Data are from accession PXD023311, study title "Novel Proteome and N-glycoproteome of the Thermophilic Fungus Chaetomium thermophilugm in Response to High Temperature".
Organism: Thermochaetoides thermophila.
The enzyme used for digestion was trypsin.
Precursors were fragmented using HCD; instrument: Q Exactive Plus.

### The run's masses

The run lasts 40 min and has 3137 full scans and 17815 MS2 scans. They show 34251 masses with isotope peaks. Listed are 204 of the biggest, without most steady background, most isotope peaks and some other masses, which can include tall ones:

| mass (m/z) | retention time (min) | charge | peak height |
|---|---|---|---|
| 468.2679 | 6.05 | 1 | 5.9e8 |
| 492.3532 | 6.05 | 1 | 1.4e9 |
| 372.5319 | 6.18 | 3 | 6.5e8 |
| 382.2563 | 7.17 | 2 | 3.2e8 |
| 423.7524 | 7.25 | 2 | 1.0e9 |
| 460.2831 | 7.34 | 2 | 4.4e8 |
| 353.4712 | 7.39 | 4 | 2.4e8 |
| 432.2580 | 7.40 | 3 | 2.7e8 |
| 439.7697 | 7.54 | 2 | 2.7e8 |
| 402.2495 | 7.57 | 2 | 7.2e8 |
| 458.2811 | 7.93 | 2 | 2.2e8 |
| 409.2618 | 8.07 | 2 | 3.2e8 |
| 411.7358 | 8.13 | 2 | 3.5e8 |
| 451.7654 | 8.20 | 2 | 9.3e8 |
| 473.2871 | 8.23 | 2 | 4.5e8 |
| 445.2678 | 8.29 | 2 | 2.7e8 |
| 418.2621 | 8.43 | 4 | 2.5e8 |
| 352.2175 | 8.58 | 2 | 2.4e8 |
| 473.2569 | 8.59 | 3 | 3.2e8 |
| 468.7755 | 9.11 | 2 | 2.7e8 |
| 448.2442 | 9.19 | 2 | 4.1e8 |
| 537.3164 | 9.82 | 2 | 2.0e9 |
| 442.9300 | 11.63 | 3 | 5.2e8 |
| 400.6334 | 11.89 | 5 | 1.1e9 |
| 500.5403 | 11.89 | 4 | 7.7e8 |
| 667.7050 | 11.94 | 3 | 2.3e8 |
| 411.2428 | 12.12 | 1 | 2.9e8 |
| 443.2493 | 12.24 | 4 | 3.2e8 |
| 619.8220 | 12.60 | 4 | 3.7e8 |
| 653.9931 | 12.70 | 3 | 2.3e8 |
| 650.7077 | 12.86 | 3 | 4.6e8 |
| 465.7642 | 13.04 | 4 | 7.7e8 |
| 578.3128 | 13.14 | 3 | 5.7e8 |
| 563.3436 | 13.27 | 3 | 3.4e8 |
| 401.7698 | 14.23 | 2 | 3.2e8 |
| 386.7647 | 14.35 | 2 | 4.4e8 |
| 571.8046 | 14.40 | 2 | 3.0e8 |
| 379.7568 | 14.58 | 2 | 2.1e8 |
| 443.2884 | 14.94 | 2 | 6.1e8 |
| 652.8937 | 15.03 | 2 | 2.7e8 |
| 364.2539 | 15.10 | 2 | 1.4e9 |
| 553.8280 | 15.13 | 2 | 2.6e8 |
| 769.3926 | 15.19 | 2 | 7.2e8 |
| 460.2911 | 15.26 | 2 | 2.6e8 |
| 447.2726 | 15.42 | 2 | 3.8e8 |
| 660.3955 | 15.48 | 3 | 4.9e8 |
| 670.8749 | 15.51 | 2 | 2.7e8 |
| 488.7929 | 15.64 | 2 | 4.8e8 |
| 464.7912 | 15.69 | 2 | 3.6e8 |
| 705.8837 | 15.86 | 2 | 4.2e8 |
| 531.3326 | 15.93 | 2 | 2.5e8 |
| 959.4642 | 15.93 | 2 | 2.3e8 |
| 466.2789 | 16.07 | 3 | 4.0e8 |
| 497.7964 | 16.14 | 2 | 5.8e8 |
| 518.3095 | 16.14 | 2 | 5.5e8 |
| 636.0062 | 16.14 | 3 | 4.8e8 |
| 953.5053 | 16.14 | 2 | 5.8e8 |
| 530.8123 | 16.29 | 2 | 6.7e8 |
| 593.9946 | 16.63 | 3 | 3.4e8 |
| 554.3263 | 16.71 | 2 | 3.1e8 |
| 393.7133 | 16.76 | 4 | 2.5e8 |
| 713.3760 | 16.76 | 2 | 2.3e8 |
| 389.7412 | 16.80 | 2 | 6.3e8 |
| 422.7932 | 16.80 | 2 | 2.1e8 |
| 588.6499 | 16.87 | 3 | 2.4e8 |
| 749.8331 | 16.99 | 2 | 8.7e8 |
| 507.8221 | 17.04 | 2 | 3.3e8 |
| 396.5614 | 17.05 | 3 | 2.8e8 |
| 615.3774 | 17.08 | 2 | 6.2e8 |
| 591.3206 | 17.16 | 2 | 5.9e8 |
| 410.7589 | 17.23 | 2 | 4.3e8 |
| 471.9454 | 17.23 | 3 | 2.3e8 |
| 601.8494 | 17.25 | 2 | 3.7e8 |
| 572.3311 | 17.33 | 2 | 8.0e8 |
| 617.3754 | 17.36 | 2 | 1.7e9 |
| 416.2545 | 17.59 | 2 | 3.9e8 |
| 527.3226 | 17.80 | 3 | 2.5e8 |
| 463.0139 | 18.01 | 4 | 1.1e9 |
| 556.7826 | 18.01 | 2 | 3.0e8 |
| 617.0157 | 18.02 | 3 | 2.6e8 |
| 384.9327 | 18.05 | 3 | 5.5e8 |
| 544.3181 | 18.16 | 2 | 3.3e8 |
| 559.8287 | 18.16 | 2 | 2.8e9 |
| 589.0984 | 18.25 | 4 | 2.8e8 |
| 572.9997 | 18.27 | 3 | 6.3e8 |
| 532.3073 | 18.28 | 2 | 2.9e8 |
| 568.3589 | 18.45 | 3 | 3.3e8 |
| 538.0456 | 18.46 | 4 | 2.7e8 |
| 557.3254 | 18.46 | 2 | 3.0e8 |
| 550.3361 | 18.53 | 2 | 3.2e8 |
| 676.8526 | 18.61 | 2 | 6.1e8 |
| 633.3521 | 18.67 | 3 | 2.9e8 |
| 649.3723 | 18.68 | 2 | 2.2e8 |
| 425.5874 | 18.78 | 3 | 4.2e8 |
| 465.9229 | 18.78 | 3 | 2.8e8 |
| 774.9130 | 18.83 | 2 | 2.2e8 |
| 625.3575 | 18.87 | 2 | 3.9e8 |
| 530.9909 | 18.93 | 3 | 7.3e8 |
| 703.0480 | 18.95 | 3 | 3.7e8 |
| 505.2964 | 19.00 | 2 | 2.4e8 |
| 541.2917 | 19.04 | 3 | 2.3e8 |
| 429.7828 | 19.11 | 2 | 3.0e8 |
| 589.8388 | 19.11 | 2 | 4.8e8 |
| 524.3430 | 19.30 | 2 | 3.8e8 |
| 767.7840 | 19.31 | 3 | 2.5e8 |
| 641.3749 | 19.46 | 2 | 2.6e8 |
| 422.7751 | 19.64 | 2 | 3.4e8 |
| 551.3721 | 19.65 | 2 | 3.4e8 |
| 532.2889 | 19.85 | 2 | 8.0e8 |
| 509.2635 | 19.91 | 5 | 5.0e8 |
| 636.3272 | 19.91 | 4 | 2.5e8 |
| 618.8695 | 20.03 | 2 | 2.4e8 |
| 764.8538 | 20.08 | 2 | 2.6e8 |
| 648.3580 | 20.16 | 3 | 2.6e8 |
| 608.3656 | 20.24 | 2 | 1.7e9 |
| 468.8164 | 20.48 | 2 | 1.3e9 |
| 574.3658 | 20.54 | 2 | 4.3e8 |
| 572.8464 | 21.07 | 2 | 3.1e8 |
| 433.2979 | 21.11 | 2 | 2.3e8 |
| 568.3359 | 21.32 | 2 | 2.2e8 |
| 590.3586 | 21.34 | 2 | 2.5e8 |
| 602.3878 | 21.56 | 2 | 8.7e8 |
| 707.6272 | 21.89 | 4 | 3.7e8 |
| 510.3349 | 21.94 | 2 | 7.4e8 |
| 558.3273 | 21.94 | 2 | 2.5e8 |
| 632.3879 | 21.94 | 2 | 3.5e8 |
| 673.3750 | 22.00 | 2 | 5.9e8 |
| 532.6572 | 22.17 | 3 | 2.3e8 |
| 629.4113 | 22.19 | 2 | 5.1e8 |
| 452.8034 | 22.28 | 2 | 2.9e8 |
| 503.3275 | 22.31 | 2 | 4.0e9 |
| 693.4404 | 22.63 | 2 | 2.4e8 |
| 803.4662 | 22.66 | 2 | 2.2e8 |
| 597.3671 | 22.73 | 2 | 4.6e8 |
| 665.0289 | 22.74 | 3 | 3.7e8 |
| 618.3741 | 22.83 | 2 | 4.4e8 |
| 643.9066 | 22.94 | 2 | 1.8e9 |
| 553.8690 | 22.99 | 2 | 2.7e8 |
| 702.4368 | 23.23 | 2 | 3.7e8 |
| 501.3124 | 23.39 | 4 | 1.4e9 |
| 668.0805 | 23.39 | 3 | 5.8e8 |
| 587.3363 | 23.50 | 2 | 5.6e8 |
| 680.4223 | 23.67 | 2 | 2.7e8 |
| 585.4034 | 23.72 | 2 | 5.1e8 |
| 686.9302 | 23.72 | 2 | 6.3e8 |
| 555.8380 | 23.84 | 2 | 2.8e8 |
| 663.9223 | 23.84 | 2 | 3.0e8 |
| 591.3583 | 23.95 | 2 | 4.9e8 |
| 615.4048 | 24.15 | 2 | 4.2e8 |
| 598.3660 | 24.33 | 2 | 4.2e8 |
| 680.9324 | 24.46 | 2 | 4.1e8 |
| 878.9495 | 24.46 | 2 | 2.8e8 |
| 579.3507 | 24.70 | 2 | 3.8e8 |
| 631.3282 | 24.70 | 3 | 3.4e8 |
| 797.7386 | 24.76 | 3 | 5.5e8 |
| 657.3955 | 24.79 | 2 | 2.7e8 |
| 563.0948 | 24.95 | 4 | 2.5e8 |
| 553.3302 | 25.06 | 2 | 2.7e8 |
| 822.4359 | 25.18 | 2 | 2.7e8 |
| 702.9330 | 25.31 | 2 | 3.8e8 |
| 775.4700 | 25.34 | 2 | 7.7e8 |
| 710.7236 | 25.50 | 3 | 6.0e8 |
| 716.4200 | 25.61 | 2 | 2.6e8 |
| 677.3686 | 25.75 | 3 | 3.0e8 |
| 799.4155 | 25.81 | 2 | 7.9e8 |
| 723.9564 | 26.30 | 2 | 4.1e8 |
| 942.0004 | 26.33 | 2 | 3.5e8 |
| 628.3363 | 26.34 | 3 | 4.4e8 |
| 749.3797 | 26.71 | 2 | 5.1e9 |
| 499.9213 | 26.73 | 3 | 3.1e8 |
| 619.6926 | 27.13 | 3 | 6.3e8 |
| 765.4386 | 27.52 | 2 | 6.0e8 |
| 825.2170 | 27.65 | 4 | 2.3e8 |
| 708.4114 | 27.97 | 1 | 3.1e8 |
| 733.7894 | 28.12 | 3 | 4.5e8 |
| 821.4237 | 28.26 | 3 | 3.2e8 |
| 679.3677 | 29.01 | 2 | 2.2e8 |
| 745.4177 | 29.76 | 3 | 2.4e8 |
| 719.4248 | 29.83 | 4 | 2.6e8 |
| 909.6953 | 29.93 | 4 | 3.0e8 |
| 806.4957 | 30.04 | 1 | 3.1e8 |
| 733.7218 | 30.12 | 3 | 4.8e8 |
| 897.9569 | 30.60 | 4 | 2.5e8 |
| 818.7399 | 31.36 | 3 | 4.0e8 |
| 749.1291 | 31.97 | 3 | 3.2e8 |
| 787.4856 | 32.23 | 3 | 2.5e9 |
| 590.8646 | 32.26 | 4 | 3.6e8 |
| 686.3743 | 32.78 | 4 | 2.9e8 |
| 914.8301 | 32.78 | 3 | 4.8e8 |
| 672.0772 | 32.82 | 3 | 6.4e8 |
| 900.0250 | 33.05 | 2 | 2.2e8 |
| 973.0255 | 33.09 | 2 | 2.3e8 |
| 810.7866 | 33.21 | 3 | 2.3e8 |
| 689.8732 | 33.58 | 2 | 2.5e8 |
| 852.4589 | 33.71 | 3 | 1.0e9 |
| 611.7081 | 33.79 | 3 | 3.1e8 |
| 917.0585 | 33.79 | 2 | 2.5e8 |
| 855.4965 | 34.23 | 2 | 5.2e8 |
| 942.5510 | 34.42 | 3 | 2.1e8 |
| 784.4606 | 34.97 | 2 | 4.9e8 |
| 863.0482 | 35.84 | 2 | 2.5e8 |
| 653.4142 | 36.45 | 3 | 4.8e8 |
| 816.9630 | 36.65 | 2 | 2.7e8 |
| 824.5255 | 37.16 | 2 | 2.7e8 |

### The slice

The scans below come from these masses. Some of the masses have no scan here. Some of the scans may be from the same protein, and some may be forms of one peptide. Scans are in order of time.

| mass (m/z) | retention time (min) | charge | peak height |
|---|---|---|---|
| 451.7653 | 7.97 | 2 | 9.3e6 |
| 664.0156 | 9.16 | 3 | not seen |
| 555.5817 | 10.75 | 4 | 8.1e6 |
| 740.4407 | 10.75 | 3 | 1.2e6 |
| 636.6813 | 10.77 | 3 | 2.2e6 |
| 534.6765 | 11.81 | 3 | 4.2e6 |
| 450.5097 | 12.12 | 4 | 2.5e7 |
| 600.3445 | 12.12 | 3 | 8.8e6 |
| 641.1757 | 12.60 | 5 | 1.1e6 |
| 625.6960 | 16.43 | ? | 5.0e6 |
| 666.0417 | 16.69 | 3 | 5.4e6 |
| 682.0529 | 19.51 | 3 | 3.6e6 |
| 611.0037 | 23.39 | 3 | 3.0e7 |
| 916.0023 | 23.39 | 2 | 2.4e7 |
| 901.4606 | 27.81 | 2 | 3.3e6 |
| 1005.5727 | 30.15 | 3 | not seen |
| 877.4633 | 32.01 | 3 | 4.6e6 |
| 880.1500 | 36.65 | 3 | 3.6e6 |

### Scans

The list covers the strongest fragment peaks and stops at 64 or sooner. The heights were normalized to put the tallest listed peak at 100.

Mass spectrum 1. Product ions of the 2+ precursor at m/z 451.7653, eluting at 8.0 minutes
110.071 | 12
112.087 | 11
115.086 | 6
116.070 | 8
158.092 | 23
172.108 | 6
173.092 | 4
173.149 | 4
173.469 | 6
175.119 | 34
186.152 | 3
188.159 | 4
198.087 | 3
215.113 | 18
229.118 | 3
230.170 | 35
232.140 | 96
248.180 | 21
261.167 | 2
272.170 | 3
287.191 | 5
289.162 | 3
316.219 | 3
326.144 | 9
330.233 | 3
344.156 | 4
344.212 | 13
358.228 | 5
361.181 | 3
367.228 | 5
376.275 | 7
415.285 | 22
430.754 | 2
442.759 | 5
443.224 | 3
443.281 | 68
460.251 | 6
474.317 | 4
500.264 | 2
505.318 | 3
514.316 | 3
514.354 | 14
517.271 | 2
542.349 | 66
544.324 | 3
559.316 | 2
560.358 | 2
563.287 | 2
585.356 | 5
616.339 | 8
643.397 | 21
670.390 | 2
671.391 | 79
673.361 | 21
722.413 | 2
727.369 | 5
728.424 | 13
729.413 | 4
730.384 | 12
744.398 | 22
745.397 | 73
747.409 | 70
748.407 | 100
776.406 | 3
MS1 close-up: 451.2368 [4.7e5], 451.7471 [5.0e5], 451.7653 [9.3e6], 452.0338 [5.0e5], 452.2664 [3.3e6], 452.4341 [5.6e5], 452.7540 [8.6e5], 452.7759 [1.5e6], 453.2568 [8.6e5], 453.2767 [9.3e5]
Leading candidate: (+229.16)-GGVVEGR
Match confidence: almost certain, 99%
Source protein: Putative GTPase-activating protein (CTHT_0070910, G0SFI1, Chaetomium thermophilum)
Peak labels:
- y1, 175.12
- y2, 232.14
- y3, 361.18
- y4, 460.25
- y5, 559.32
- y6, 616.34
- b1, 287.19
- b2, 344.21
- b3, 443.28
- b4, 542.35
- b5, 671.39
- y1-NH3, 158.09
- y2-NH3, 215.11
- y3-NH3, 344.16
- y4-NH3, 443.22
- a2, 316.22
- a3, 415.29
- a4, 514.35
- a5, 643.40
- precursor-H2O(2+), 442.76
- internal VE, 229.12
- immonium R-NH3, 112.09
- cleaved tag, 230.17

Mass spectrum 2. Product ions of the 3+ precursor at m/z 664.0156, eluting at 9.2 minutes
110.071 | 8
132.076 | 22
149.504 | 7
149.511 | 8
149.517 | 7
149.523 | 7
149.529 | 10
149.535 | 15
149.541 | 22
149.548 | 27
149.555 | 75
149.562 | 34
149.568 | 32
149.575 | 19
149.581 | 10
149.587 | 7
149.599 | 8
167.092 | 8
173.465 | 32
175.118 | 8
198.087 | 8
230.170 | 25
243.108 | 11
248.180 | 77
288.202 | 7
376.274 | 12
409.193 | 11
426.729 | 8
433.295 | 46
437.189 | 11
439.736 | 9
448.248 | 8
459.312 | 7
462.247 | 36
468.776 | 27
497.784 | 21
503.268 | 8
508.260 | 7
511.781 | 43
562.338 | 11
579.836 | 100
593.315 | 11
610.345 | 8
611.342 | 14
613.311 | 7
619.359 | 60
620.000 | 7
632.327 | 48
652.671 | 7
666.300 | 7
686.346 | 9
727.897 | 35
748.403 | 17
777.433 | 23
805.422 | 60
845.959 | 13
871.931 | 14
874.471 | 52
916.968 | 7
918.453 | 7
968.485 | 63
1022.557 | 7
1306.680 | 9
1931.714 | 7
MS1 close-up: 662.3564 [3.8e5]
Leading candidate: (+229.16)-GQGH(+57.02)VSAVYGEGEGK(+229.16)
Match confidence: more likely than not, 70%
Source protein: glutamate-5-semialdehyde dehydrogenase (CTHT_0051500, G0SDE5, Chaetomium thermophilum), if the peptide is right
Peak labels:
- y1, 376.27
- y2, 433.30
- y3, 562.34
- y4, 619.36
- y5, 748.40
- y6, 805.42
- y7, 968.49
- y10(2+), 613.31
- b6(2+), 426.73
- b7(2+), 462.25
- b8, 1022.56
- b8(2+), 511.78
- b9(2+), 593.32
- b11(2+), 686.35
- y11-H2O, 1306.68
- b8-NH3(2+), 503.27
- immonium H, 110.07
- cleaved tag, 230.17

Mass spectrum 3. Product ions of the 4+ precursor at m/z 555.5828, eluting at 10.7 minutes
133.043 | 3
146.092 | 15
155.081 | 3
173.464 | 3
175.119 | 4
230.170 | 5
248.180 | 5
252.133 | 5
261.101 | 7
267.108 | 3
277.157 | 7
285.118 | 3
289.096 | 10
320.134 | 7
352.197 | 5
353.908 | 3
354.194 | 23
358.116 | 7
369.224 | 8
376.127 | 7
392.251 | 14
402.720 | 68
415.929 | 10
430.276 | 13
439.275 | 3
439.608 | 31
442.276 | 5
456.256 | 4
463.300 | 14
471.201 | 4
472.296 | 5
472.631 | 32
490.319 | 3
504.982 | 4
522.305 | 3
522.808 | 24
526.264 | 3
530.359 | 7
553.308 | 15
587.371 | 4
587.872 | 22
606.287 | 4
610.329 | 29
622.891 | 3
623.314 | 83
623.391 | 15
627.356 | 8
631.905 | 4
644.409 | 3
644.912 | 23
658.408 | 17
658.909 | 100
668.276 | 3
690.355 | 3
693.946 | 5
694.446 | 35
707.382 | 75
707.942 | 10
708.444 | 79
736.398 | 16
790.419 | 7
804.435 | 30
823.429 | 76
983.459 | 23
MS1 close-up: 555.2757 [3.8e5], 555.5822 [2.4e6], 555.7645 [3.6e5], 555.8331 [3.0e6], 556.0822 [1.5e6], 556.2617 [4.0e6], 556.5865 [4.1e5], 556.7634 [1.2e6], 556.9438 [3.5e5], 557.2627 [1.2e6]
Leading candidate: (+229.16)-K(+229.16)K(+229.16)DDAAVPPGPSPPR
Match confidence: almost certain, 99%
Source protein: Putative GTPase-activating protein (CTHT_0070910, G0SFI1, Chaetomium thermophilum)
Peak labels:
- y1, 175.12
- y3, 369.22
- y4, 456.26
- y5, 553.31
- y5(2+), 277.16
- y6, 610.33
- y7, 707.38
- y7(2+), 354.19
- y8, 804.44
- y8(2+), 402.72
- b3(2+), 530.36
- b3(3+), 353.91
- b4(2+), 587.87
- b4(3+), 392.25
- b5(2+), 623.39
- b5(3+), 415.93
- b6(2+), 658.91
- b6(3+), 439.61
- b7(2+), 708.44
- b7(3+), 472.63
- b8(3+), 504.98
- y3-NH3, 352.20
- y7-NH3, 690.36
- internal PG, 155.08
- internal PPG, 252.13
- cleaved tag, 230.17

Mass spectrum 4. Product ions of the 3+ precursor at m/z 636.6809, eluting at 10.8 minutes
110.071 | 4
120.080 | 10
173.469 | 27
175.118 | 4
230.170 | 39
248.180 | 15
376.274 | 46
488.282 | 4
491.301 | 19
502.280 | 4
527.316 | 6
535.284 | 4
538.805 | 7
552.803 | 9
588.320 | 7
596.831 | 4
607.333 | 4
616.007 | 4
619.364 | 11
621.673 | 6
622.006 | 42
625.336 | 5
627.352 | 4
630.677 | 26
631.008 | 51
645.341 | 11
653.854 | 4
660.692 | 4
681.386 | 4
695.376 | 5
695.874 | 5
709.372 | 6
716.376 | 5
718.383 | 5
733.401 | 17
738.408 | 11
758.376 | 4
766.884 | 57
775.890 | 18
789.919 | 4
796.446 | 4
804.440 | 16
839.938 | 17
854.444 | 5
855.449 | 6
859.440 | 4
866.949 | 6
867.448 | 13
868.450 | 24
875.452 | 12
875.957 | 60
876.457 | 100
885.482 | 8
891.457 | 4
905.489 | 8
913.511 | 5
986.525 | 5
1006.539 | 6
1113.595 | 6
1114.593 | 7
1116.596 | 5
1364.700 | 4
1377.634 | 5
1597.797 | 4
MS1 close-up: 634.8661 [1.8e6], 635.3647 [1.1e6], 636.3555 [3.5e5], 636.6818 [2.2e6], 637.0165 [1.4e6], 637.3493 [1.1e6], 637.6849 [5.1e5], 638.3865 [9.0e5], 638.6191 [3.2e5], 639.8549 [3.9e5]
Leading candidate: (+229.16)-TGRPGGFTTANQDK(+229.16)
Match confidence: almost certain, 99%
Source protein: RNA helicase (Ski2)-like protein (CTHT_0011080, G0S0S6, Chaetomium thermophilum)
Peak labels:
- y1, 376.27
- y2, 491.30
- y3, 619.36
- y4, 733.40
- y5, 804.44
- y6, 905.49
- y7, 1006.54
- y11, 1364.70
- b8(2+), 502.28
- b9(2+), 552.80
- b10(2+), 588.32
- b11(2+), 645.34
- b12(2+), 709.37
- b13(2+), 766.88
- y4-NH3, 716.38
- b3-NH3, 527.32
- b5-NH3, 681.39
- b6-NH3, 738.41
- b7-NH3, 885.48
- b8-NH3, 986.53
- b13-NH3(2+), 758.38
- precursor-H2O(3+), 630.68
- precursor-NH3(3+), 631.01
- immonium F, 120.08
- cleaved tag, 230.17

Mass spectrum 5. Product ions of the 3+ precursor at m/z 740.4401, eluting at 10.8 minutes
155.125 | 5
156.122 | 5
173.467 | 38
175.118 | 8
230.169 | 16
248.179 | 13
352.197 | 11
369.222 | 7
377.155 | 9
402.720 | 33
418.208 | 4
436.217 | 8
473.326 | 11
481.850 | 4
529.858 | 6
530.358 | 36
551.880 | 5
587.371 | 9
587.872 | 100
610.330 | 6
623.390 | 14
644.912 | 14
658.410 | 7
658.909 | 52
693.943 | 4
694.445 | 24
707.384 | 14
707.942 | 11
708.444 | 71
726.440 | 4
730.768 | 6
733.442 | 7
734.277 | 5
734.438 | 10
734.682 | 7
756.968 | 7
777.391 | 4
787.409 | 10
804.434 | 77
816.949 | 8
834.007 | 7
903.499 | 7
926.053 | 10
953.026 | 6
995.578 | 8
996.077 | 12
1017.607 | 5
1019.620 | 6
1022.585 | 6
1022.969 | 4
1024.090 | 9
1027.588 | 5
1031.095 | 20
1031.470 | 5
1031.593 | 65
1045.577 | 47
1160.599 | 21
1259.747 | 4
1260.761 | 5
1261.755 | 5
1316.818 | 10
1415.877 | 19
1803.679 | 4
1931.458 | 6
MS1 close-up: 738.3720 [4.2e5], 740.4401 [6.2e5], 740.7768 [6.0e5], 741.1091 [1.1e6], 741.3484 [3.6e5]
The same neutral mass as scan 3, at another charge and at about the same time. The peaks in common include scan 3's b6(2+), b7(2+), y1, y3, y6, y7, y8 and y8(2+).
Leading candidate: (+229.16)-K(+229.16)K(+229.16)DDAAVPPGPSPPR
Match confidence: almost certain, 99%
Source protein: Putative GTPase-activating protein (CTHT_0070910, G0SFI1, Chaetomium thermophilum)
Peak labels:
- y1, 175.12
- y3, 369.22
- y6, 610.33
- y7, 707.38
- y8, 804.43
- y8(2+), 402.72
- y9, 903.50
- y11, 1045.58
- y12, 1160.60
- y14(2+), 816.95
- b3(2+), 530.36
- b4(2+), 587.87
- b5(2+), 623.39
- b6, 1316.82
- b6(2+), 658.91
- b7, 1415.88
- b7(2+), 708.44
- b8(2+), 756.97
- b10(2+), 834.01
- b12(2+), 926.05
- y3-NH3, 352.20
- y8-NH3, 787.41
- precursor-H2O(3+), 734.44
- internal PPGPS, 436.22
- cleaved tag, 230.17

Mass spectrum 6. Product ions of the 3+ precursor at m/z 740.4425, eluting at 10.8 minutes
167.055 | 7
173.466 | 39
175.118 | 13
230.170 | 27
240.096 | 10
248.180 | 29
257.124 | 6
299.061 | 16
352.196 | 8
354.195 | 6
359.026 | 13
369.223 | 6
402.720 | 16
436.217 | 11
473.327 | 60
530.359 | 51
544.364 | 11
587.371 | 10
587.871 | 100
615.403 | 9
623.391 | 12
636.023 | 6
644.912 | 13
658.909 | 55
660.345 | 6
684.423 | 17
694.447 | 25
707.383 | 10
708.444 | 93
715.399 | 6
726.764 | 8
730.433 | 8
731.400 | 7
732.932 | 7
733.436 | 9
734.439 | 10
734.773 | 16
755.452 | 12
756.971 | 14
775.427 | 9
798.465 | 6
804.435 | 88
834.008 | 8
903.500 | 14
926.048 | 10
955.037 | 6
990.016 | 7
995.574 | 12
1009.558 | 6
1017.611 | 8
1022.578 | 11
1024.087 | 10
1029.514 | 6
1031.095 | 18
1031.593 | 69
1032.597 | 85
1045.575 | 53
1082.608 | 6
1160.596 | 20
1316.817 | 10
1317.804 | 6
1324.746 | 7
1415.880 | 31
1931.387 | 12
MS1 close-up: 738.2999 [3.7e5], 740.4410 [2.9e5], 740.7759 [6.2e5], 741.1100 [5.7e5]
Same neutral mass as scan 3, at another charge and at about the same time. Recurring here: that scan's b6(2+), b7(2+), y1, y3, y7, y7(2+), y8 and y8(2+).
Leading candidate: (+229.16)-K(+229.16)K(+229.16)DDAAVPPGPSPPR
Match confidence: almost certain, 99%
Source protein: Putative GTPase-activating protein (CTHT_0070910, G0SFI1, Chaetomium thermophilum)
Peak labels:
- y1, 175.12
- y3, 369.22
- y7, 707.38
- y7(2+), 354.20
- y8, 804.44
- y8(2+), 402.72
- y9, 903.50
- y11, 1045.58
- y12, 1160.60
- b3(2+), 530.36
- b4(2+), 587.87
- b5(2+), 623.39
- b6, 1316.82
- b6(2+), 658.91
- b7, 1415.88
- b7(2+), 708.44
- b8(2+), 756.97
- b10(2+), 834.01
- b12(2+), 926.05
- y3-NH3, 352.20
- precursor-H2O(3+), 734.44
- internal PPGPS, 436.22
- cleaved tag, 230.17
- precursor-H2O(3+) iso1, 734.77

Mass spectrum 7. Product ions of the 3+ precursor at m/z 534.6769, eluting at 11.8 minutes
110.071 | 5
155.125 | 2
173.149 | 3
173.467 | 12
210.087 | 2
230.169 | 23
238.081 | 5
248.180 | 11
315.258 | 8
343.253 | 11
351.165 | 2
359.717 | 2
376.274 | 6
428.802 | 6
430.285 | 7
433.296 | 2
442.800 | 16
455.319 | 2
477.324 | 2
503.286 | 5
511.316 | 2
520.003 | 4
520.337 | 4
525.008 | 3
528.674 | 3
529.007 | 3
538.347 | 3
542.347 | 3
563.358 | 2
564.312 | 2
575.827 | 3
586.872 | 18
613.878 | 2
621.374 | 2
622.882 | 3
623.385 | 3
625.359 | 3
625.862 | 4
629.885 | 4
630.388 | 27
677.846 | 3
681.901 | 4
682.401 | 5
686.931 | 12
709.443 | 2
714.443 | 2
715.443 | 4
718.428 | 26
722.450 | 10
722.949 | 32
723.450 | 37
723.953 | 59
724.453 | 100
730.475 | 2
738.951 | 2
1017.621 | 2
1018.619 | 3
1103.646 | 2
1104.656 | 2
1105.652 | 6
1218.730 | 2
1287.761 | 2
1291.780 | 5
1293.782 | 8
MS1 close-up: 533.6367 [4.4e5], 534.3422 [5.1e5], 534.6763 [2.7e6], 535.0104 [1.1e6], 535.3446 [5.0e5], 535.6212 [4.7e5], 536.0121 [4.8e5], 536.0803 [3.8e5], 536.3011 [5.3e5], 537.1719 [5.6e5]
Leading candidate: (+229.16)-ISPK(+229.16)PGSTK(+229.16)
Match confidence: almost certain, 99%
Source protein: Putative molybdenum ion binding protein (CTHT_0033010, G0S5H8, Chaetomium thermophilum)
Peak labels:
- y1, 376.27
- y2, 477.32
- y4, 621.37
- y5, 718.43
- y5(2+), 359.72
- y6(2+), 538.35
- y7(2+), 586.87
- y8(2+), 630.39
- b1, 343.25
- b2, 430.29
- b4(2+), 442.80
- b7(2+), 563.36
- b8(2+), 613.88
- a1, 315.26
- precursor-H2O(3+), 528.67
- internal SPK(+229.16), 542.35
- cleaved tag, 230.17
- precursor-H2O(3+) iso1, 529.01

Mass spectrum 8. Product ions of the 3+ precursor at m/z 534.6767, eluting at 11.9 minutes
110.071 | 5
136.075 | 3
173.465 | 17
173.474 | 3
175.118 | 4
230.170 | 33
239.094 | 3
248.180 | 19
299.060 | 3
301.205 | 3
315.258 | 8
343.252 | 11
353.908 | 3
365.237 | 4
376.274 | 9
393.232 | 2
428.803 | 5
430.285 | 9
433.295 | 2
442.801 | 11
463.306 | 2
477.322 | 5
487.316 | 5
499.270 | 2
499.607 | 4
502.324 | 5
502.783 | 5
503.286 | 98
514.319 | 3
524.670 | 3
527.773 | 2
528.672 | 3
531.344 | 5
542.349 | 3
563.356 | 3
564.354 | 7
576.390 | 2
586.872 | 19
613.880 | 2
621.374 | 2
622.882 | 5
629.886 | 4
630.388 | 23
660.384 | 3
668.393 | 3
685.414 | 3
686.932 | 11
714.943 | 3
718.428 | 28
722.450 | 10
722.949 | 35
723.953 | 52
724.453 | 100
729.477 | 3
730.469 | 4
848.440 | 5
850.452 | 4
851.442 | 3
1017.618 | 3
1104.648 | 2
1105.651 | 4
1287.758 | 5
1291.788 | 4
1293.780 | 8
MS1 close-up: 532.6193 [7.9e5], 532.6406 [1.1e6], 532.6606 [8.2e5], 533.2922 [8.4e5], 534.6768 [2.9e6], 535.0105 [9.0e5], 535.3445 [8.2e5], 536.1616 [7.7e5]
The same precursor as scan 7 and at about the same time. Recurring here: scan 7's b7(2+), b8(2+), y1, y2, y4, y5, y7(2+) and y8(2+).
Leading candidate: (+229.16)-ISPK(+229.16)PGSTK(+229.16)
Match confidence: almost certain, 99%
Source protein: Putative molybdenum ion binding protein (CTHT_0033010, G0S5H8, Chaetomium thermophilum)
Peak labels:
- y1, 376.27
- y2, 477.32
- y3, 564.35
- y4, 621.37
- y5, 718.43
- y7(2+), 586.87
- y8(2+), 630.39
- b1, 343.25
- b2, 430.29
- b4(2+), 442.80
- b7(2+), 563.36
- b8(2+), 613.88
- a1, 315.26
- precursor-H2O(3+), 528.67
- internal SPK(+229.16), 542.35
- cleaved tag, 230.17

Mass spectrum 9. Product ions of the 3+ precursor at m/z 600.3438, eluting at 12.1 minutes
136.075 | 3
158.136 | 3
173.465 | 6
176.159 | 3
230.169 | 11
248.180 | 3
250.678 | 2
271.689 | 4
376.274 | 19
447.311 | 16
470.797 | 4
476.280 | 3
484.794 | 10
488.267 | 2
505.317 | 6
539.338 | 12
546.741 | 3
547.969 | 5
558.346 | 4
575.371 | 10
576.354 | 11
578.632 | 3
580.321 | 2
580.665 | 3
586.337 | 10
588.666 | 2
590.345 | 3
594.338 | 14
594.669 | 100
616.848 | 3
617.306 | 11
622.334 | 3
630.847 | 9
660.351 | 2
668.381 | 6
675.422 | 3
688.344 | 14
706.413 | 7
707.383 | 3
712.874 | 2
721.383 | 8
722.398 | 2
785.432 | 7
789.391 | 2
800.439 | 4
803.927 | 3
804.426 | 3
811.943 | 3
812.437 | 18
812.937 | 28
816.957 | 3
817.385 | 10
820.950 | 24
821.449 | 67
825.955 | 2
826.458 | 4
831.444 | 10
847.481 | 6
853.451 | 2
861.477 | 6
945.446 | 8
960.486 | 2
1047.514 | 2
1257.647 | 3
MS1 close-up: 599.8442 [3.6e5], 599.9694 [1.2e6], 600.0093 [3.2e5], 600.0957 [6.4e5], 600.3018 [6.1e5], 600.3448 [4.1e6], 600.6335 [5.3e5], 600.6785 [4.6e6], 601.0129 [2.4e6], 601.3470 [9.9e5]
Leading candidate: (+229.16)-RRPLSEYEYK(+229.16)
Match confidence: almost certain, 99%
Source protein: Glutamate dehydrogenase (CTHT_0027970, G0S7F6, Chaetomium thermophilum)
Peak labels:
- y1, 376.27
- y2, 539.34
- y3, 668.38
- y4, 831.44
- y5, 960.49
- y6, 1047.51
- y8, 1257.65
- y9(2+), 707.38
- b2(2+), 271.69
- b6(2+), 484.79
- b8(2+), 630.85
- b6-NH3(2+), 476.28
- b8-NH3(2+), 622.33
- precursor-H2O(3+), 594.34
- precursor-NH3(3+), 594.67
- immonium Y, 136.08
- cleaved tag, 230.17

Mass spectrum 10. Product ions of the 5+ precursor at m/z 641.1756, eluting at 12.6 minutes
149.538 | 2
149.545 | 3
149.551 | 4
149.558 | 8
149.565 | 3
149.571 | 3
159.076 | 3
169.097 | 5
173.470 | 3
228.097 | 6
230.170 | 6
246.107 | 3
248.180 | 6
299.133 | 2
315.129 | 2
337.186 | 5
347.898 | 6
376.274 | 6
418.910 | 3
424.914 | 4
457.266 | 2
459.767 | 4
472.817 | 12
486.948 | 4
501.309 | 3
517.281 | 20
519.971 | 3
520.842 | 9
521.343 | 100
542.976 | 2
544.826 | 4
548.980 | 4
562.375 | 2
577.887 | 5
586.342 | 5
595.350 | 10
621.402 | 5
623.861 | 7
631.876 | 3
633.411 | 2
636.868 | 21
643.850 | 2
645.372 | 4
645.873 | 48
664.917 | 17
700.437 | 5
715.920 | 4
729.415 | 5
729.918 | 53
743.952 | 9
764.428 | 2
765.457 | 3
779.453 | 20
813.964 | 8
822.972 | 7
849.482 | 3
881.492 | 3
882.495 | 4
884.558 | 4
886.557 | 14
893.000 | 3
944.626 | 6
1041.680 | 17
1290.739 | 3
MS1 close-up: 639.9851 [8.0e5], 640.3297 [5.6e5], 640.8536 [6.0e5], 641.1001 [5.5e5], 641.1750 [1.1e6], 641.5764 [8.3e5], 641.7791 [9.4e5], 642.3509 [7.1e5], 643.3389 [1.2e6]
Leading candidate: (+229.16)-K(+229.16)QSQASTTPAVSASASSIPPNK(+229.16)K(+229.16)
Match confidence: almost certain, 99%
Source protein: mRNA decay factor PAT1 domain-containing protein (CTHT_0037140, G0S7Q2, Chaetomium thermophilum)
Peak labels:
- y1, 376.27
- y4, 944.63
- y4(2+), 472.82
- y5, 1041.68
- y5(2+), 521.34
- y5(3+), 347.90
- y6(2+), 577.89
- y7(2+), 621.40
- y8(2+), 664.92
- y9(2+), 700.44
- y10(2+), 743.95
- b5(2+), 501.31
- b6(2+), 544.83
- b7(2+), 595.35
- b8, 1290.74
- b8(2+), 645.87
- b10(2+), 729.92
- b11(2+), 779.45
- b12(2+), 822.97
- b7-H2O(2+), 586.34
- b8-H2O(2+), 636.87
- b12-H2O(2+), 813.96
- b13-H2O(2+), 849.48
- b14-H2O(2+), 893.00
- internal AS, 159.08
- internal PA, 169.10
- internal SAS-H2O, 228.10
- internal SAS, 246.11
- cleaved tag, 230.17

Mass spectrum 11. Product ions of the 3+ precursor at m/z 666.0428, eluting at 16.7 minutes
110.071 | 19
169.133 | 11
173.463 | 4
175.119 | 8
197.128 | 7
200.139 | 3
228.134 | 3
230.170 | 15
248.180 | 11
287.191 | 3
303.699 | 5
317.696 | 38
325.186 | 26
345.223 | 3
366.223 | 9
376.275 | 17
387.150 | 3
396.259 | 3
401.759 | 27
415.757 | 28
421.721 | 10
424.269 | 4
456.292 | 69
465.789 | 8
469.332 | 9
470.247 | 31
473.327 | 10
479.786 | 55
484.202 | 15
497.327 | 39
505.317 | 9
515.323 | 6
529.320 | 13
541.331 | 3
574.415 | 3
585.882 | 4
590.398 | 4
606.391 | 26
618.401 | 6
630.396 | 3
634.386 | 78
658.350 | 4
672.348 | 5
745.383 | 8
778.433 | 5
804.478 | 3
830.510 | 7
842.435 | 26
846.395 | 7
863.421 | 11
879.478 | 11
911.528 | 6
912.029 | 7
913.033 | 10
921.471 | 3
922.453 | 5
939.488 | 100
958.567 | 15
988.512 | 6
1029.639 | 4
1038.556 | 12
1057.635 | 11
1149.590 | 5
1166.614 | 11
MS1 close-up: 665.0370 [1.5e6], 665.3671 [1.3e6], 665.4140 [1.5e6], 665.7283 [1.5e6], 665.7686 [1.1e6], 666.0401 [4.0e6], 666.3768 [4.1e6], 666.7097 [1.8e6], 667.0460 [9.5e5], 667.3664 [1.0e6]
Leading candidate: (+229.16)-GPLHPVQVPPSSDPIAR
Match confidence: almost certain, 99%
Source protein: Mitochondrial ribosomal protein l7-like protein (CTHT_0062090, G0SE17, Chaetomium thermophilum)
Peak labels:
- y1, 175.12
- y4, 456.29
- y6, 658.35
- y7, 745.38
- y8, 842.44
- y8(2+), 421.72
- y9, 939.49
- y9(2+), 470.25
- y10, 1038.56
- y11, 1166.61
- b1, 287.19
- b3, 497.33
- b4, 634.39
- b4(2+), 317.70
- b5(2+), 366.22
- b6, 830.51
- b6(2+), 415.76
- b7, 958.57
- b7(2+), 479.79
- b8, 1057.64
- b8(2+), 529.32
- y9-H2O, 921.47
- y9-NH3, 922.45
- y11-NH3, 1149.59
- a3, 469.33
- a4, 606.39
- a8, 1029.64
- internal PV-CO, 169.13
- internal PV, 197.13
- internal VQ-CO, 200.14
- internal VQ, 228.13
- internal PVQ, 325.19
- internal PSSD, 387.15
- internal PPSSD, 484.20
- immonium H, 110.07
- cleaved tag, 230.17

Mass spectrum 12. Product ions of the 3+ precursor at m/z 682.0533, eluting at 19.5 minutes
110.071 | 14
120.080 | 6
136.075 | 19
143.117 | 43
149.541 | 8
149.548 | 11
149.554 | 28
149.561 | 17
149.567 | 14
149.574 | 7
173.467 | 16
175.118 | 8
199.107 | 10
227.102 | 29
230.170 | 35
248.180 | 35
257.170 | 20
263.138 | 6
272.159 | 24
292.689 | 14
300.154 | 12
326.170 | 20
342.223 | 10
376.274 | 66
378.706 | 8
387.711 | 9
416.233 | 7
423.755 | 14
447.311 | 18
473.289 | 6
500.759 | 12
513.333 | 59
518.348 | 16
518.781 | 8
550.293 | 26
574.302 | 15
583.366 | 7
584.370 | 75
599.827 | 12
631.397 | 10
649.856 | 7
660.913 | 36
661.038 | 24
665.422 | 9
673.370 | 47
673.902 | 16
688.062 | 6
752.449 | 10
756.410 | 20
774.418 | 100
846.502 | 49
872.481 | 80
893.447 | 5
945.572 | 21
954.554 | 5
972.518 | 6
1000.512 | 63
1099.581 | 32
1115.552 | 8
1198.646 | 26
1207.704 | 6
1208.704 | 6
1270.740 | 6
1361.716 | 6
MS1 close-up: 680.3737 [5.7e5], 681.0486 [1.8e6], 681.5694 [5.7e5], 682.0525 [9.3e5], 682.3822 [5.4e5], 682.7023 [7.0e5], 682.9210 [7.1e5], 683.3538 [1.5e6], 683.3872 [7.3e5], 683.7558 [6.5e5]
Leading candidate: (+229.16)-ADGTVTPEVVYVAHK(+229.16)
Match confidence: almost certain, 99%
Source protein: Histidine biosynthesis trifunctional protein (CTHT_0060690, G0SF38, Chaetomium thermophilum)
Peak labels:
- y1, 376.27
- y2, 513.33
- y2(2+), 257.17
- y3, 584.37
- y3(2+), 292.69
- y4(2+), 342.22
- y5, 846.50
- y5(2+), 423.76
- y6, 945.57
- y6(2+), 473.29
- y9, 1270.74
- y14(2+), 872.48
- b2, 416.23
- b4, 574.30
- b5, 673.37
- b6, 774.42
- b8, 1000.51
- b9, 1099.58
- b10, 1198.65
- b11, 1361.72
- b6-H2O, 756.41
- a8, 972.52
- internal TP, 199.11
- internal PE, 227.10
- internal VY, 263.14
- internal PEV, 326.17
- immonium H, 110.07
- immonium Y, 136.08
- cleaved tag, 230.17

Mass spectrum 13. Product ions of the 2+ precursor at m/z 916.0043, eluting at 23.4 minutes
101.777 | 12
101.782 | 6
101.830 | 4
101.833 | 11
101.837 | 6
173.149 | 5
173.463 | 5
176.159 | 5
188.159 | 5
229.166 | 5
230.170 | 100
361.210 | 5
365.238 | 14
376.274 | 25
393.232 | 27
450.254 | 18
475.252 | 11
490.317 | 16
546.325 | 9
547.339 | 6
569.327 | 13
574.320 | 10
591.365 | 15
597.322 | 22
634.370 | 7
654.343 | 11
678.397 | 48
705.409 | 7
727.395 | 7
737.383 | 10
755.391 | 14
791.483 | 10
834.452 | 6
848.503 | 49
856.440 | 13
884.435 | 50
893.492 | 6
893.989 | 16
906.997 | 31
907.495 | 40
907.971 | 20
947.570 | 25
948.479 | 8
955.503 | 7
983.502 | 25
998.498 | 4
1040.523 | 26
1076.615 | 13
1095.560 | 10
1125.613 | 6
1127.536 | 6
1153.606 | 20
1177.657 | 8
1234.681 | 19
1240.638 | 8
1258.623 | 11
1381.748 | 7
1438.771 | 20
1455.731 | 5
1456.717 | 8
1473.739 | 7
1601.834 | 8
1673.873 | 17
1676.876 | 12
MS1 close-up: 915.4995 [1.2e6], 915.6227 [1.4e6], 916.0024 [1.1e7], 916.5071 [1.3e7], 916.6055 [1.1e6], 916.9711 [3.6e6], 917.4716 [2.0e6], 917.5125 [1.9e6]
Leading candidate: (+229.16)-YGFGTEVGISTNK(+229.16)
Match confidence: almost certain, 99%
Source protein: glutamate-5-semialdehyde dehydrogenase (CTHT_0051500, G0SDE5, Chaetomium thermophilum)
Peak labels:
- y1, 376.27
- y2, 490.32
- y3, 591.37
- y4, 678.40
- y5, 791.48
- y6, 848.50
- y7, 947.57
- y8, 1076.62
- y9, 1177.66
- y10, 1234.68
- y11, 1381.75
- y12, 1438.77
- b1, 393.23
- b2, 450.25
- b3, 597.32
- b4, 654.34
- b5, 755.39
- b6, 884.44
- b7, 983.50
- b8, 1040.52
- b9, 1153.61
- b10, 1240.64
- b12, 1455.73
- b5-H2O, 737.38
- a1, 365.24
- a3, 569.33
- a5, 727.40
- a6, 856.44
- a7, 955.50
- a9, 1125.61
- precursor-H2O(2+), 907.00
- precursor-NH3(2+), 907.50
- cleaved tag, 230.17

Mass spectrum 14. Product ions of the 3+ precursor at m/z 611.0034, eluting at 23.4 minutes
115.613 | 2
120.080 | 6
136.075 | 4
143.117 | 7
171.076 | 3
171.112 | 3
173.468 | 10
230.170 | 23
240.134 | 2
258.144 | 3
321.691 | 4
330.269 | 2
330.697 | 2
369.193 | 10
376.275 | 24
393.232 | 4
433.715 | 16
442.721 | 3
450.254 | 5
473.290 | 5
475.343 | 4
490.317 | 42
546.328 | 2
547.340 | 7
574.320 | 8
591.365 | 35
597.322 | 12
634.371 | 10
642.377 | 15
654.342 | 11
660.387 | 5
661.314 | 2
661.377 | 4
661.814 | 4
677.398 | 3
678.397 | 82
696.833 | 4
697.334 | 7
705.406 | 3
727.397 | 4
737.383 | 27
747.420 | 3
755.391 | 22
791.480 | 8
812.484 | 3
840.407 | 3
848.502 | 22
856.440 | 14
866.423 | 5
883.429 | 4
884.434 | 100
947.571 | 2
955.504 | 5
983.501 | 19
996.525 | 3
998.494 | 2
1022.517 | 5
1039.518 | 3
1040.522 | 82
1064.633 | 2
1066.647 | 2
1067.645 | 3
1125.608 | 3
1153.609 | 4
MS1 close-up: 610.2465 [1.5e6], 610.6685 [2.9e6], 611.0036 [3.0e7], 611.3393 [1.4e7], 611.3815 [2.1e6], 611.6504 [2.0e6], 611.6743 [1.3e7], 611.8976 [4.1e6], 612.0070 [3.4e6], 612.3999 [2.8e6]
Same neutral mass as scan 13, at another charge and at about the same time. Recurring here: scan 13's b9, y1, y2, y3, y4, y5, y6 and y7.
Leading candidate: (+229.16)-YGFGTEVGISTNK(+229.16)
Match confidence: almost certain, 99%
Source protein: glutamate-5-semialdehyde dehydrogenase (CTHT_0051500, G0SDE5, Chaetomium thermophilum)
Peak labels:
- y1, 376.28
- y2, 490.32
- y3, 591.37
- y4, 678.40
- y5, 791.48
- y6, 848.50
- y7, 947.57
- b1, 393.23
- b2, 450.25
- b3, 597.32
- b4, 654.34
- b5, 755.39
- b6, 884.43
- b7, 983.50
- b8, 1040.52
- b9, 1153.61
- y2-NH3, 473.29
- y4-H2O, 660.39
- y4-H2O(2+), 330.70
- b5-H2O, 737.38
- b6-H2O, 866.42
- b8-H2O, 1022.52
- a5, 727.40
- a6, 856.44
- a7, 955.50
- a9, 1125.61
- internal GI-CO, 143.12
- internal GI, 171.11
- internal GIS-H2O, 240.13
- internal GIS, 258.14
- immonium F, 120.08
- immonium Y, 136.08
- cleaved tag, 230.17

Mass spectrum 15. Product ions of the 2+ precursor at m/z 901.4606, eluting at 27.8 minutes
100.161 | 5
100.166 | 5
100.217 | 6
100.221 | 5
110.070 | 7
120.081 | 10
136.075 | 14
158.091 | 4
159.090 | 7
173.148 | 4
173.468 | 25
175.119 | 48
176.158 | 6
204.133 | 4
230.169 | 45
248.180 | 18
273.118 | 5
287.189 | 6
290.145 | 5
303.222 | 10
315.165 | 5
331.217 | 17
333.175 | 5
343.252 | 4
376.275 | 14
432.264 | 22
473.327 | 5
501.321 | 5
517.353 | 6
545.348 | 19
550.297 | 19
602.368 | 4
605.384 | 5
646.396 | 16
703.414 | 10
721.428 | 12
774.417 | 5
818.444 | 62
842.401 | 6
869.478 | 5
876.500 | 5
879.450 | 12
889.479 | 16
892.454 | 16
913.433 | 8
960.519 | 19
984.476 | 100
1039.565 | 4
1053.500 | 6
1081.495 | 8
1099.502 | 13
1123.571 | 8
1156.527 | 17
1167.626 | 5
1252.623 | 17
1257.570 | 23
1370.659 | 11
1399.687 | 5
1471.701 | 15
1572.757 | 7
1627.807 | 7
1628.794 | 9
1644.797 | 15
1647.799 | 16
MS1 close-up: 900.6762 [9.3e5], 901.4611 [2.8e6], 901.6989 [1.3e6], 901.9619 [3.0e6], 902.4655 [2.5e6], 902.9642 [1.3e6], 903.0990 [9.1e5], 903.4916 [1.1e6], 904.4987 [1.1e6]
Leading candidate: (+229.16)-TTLTGN(+0.98)AAYEFLDR
Match confidence: almost certain, 99%
Source protein: Mitochondrial ribosomal protein l7-like protein (CTHT_0062090, G0SE17, Chaetomium thermophilum)
Peak labels:
- y1, 175.12
- y2, 290.15
- y4, 550.30
- y6, 842.40
- y7, 913.43
- y8, 984.48
- y9, 1099.50
- y10, 1156.53
- y11, 1257.57
- y12, 1370.66
- y13, 1471.70
- b1, 331.22
- b2, 432.26
- b3, 545.35
- b4, 646.40
- b5, 703.41
- b6, 818.44
- b7, 889.48
- b8, 960.52
- b9, 1123.57
- b10, 1252.62
- b11, 1399.69
- b13, 1627.81
- y1-NH3, 158.09
- y2-NH3, 273.12
- y9-H2O, 1081.50
- a1, 303.22
- a3, 517.35
- precursor-H2O(2+), 892.45
- immonium F, 120.08
- immonium Y, 136.08
- cleaved tag, 230.17

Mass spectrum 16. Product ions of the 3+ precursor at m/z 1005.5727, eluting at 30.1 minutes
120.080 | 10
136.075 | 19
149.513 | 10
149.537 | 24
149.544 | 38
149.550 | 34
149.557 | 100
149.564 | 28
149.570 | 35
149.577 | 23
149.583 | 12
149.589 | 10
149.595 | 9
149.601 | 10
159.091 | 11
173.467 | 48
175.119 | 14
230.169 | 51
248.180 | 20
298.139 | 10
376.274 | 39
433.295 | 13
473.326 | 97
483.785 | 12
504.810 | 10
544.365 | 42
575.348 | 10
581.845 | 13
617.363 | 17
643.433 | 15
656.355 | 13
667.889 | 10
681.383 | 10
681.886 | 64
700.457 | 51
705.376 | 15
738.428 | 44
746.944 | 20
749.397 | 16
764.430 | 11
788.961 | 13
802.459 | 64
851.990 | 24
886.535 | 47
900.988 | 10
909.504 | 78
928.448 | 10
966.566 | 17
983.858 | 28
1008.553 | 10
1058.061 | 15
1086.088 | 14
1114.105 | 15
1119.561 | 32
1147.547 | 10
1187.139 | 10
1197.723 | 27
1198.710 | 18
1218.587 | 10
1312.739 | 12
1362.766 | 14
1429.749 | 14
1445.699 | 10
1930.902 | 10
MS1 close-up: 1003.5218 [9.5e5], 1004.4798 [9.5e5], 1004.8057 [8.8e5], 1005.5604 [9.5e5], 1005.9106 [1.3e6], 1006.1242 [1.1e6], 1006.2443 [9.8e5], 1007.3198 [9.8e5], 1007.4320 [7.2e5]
Leading candidate: (+229.16)-YK(+229.16)SEPVAELQVDPTLWGVAPK(+229.16)
Match confidence: almost certain, 99%
Source protein: mRNA decay factor PAT1 domain-containing protein (CTHT_0037140, G0S7Q2, Chaetomium thermophilum)
Peak labels:
- y1, 376.27
- y2, 473.33
- y3, 544.37
- y4, 643.43
- y5, 700.46
- y6, 886.54
- y9, 1197.72
- y10, 1312.74
- b4, 966.57
- b4(2+), 483.79
- b6(2+), 581.85
- b7(2+), 617.36
- b8, 1362.77
- b8(2+), 681.89
- b9(2+), 738.43
- b10(2+), 802.46
- b11(2+), 851.99
- b12(2+), 909.50
- b14(2+), 1008.55
- b12-NH3(2+), 900.99
- immonium Y, 136.08
- immonium W, 159.09
- cleaved tag, 230.17

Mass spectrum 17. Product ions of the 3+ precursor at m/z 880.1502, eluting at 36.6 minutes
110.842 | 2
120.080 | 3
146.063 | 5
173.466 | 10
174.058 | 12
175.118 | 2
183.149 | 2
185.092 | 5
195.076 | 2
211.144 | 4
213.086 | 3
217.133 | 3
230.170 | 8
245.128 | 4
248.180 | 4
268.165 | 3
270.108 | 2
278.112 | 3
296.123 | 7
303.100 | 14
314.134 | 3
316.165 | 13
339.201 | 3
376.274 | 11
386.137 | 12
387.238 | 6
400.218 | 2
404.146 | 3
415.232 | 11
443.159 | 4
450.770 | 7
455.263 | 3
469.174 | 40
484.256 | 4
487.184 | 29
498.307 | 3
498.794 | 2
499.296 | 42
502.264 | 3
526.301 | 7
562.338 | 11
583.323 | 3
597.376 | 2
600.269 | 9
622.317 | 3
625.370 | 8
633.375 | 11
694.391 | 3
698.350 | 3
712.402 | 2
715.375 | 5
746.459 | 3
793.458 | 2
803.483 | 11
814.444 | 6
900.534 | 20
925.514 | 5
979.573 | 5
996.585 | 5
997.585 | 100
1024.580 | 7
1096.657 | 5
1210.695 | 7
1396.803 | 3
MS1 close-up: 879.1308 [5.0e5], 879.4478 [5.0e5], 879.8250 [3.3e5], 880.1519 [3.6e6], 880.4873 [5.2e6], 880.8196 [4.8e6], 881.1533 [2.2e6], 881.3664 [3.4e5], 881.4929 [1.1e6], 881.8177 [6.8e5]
Leading candidate: (+42.01)-METTLPLPFAVSVNVPPGLAGEK(+229.16)
Match confidence: almost certain, 99%
Source protein: Histidine biosynthesis trifunctional protein (CTHT_0060690, G0SF38, Chaetomium thermophilum)
Peak labels:
- y1, 376.27
- y3, 562.34
- y4, 633.38
- y5, 746.46
- y6, 803.48
- y7, 900.53
- y7(2+), 450.77
- y8, 997.59
- y8(2+), 499.30
- y9, 1096.66
- y10, 1210.70
- y12, 1396.80
- b1, 174.06
- b2, 303.10
- b3, 404.15
- y8-H2O, 979.57
- b3-H2O, 386.14
- b4-H2O, 487.18
- b5-H2O, 600.27
- a1, 146.06
- internal LP-CO, 183.15
- internal LP, 211.14
- internal PF-CO, 217.13
- internal PF, 245.13
- internal PGL, 268.17
- internal PFA, 316.17
- internal PGLA, 339.20
- internal VSVN, 400.22
- internal PFAV, 415.23
- internal PLPF, 455.26
- internal PFAVS, 502.26
- internal PLPFA, 526.30
- internal PLPFAV, 625.37
- immonium F, 120.08
- cleaved tag, 230.17

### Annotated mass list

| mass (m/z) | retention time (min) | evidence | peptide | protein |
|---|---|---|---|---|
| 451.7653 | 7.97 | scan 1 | (+229.16)-GGVVEGR | Putative GTPase-activating protein (G0SFI1) |
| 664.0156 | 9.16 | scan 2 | (+229.16)-GQGH(+57.02)VSAVYGEGEGK(+229.16) (uncertain) | glutamate-5-semialdehyde dehydrogenase (G0SDE5), if the peptide is right |
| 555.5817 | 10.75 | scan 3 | (+229.16)-K(+229.16)K(+229.16)DDAAVPPGPSPPR | Putative GTPase-activating protein (G0SFI1) |
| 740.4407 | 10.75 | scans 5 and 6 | (+229.16)-K(+229.16)K(+229.16)DDAAVPPGPSPPR | Putative GTPase-activating protein (G0SFI1) |
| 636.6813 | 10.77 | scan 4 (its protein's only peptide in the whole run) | (+229.16)-TGRPGGFTTANQDK(+229.16) | RNA helicase (Ski2)-like protein (G0S0S6) (rests on one peptide) |
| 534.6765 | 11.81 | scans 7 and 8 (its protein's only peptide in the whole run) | (+229.16)-ISPK(+229.16)PGSTK(+229.16) | Putative molybdenum ion binding protein (G0S5H8) (rests on one peptide) |
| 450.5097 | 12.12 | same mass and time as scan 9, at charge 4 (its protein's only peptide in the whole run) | (+229.16)-RRPLSEYEYK(+229.16) | Glutamate dehydrogenase (G0S7F6) (rests on one peptide) |
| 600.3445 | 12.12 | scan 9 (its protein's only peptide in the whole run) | (+229.16)-RRPLSEYEYK(+229.16) | Glutamate dehydrogenase (G0S7F6) (rests on one peptide) |
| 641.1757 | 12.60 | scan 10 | (+229.16)-K(+229.16)QSQASTTPAVSASASSIPPNK(+229.16)K(+229.16) | mRNA decay factor PAT1 domain-containing protein (G0S7Q2) |
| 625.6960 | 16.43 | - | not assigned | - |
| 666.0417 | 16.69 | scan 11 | (+229.16)-GPLHPVQVPPSSDPIAR | Mitochondrial ribosomal protein l7-like protein (G0SE17) |
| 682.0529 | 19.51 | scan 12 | (+229.16)-ADGTVTPEVVYVAHK(+229.16) | Histidine biosynthesis trifunctional protein (G0SF38) |
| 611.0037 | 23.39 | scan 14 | (+229.16)-YGFGTEVGISTNK(+229.16) | glutamate-5-semialdehyde dehydrogenase (G0SDE5) |
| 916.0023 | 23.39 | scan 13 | (+229.16)-YGFGTEVGISTNK(+229.16) | glutamate-5-semialdehyde dehydrogenase (G0SDE5) |
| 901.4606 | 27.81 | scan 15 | (+229.16)-TTLTGN(+0.98)AAYEFLDR | Mitochondrial ribosomal protein l7-like protein (G0SE17) |
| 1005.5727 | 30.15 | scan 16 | (+229.16)-YK(+229.16)SEPVAELQVDPTLWGVAPK(+229.16) | mRNA decay factor PAT1 domain-containing protein (G0S7Q2) |
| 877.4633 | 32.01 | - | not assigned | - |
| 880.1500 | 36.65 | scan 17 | (+42.01)-METTLPLPFAVSVNVPPGLAGEK(+229.16) | Histidine biosynthesis trifunctional protein (G0SF38) |

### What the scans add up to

- Scans 1, 3, 5 and 6: 2 peptides of Putative GTPase-activating protein (CTHT_0070910, G0SFI1, Chaetomium thermophilum). These scans cover residues 678-692 and 776-782 of its 896 residues.
- Scans 10 and 16: 2 peptides of mRNA decay factor PAT1 domain-containing protein (CTHT_0037140, G0S7Q2, Chaetomium thermophilum). These scans cover residues 145-188 of its 847 residues.
- Scans 11 and 15: 2 peptides of Mitochondrial ribosomal protein l7-like protein (CTHT_0062090, G0SE17, Chaetomium thermophilum). These scans cover residues 94-110 and 252-265 of its 352 residues.
- Scans 12 and 17: 2 peptides of Histidine biosynthesis trifunctional protein (CTHT_0060690, G0SF38, Chaetomium thermophilum). These scans cover residues 1-23 and 594-608 of its 869 residues.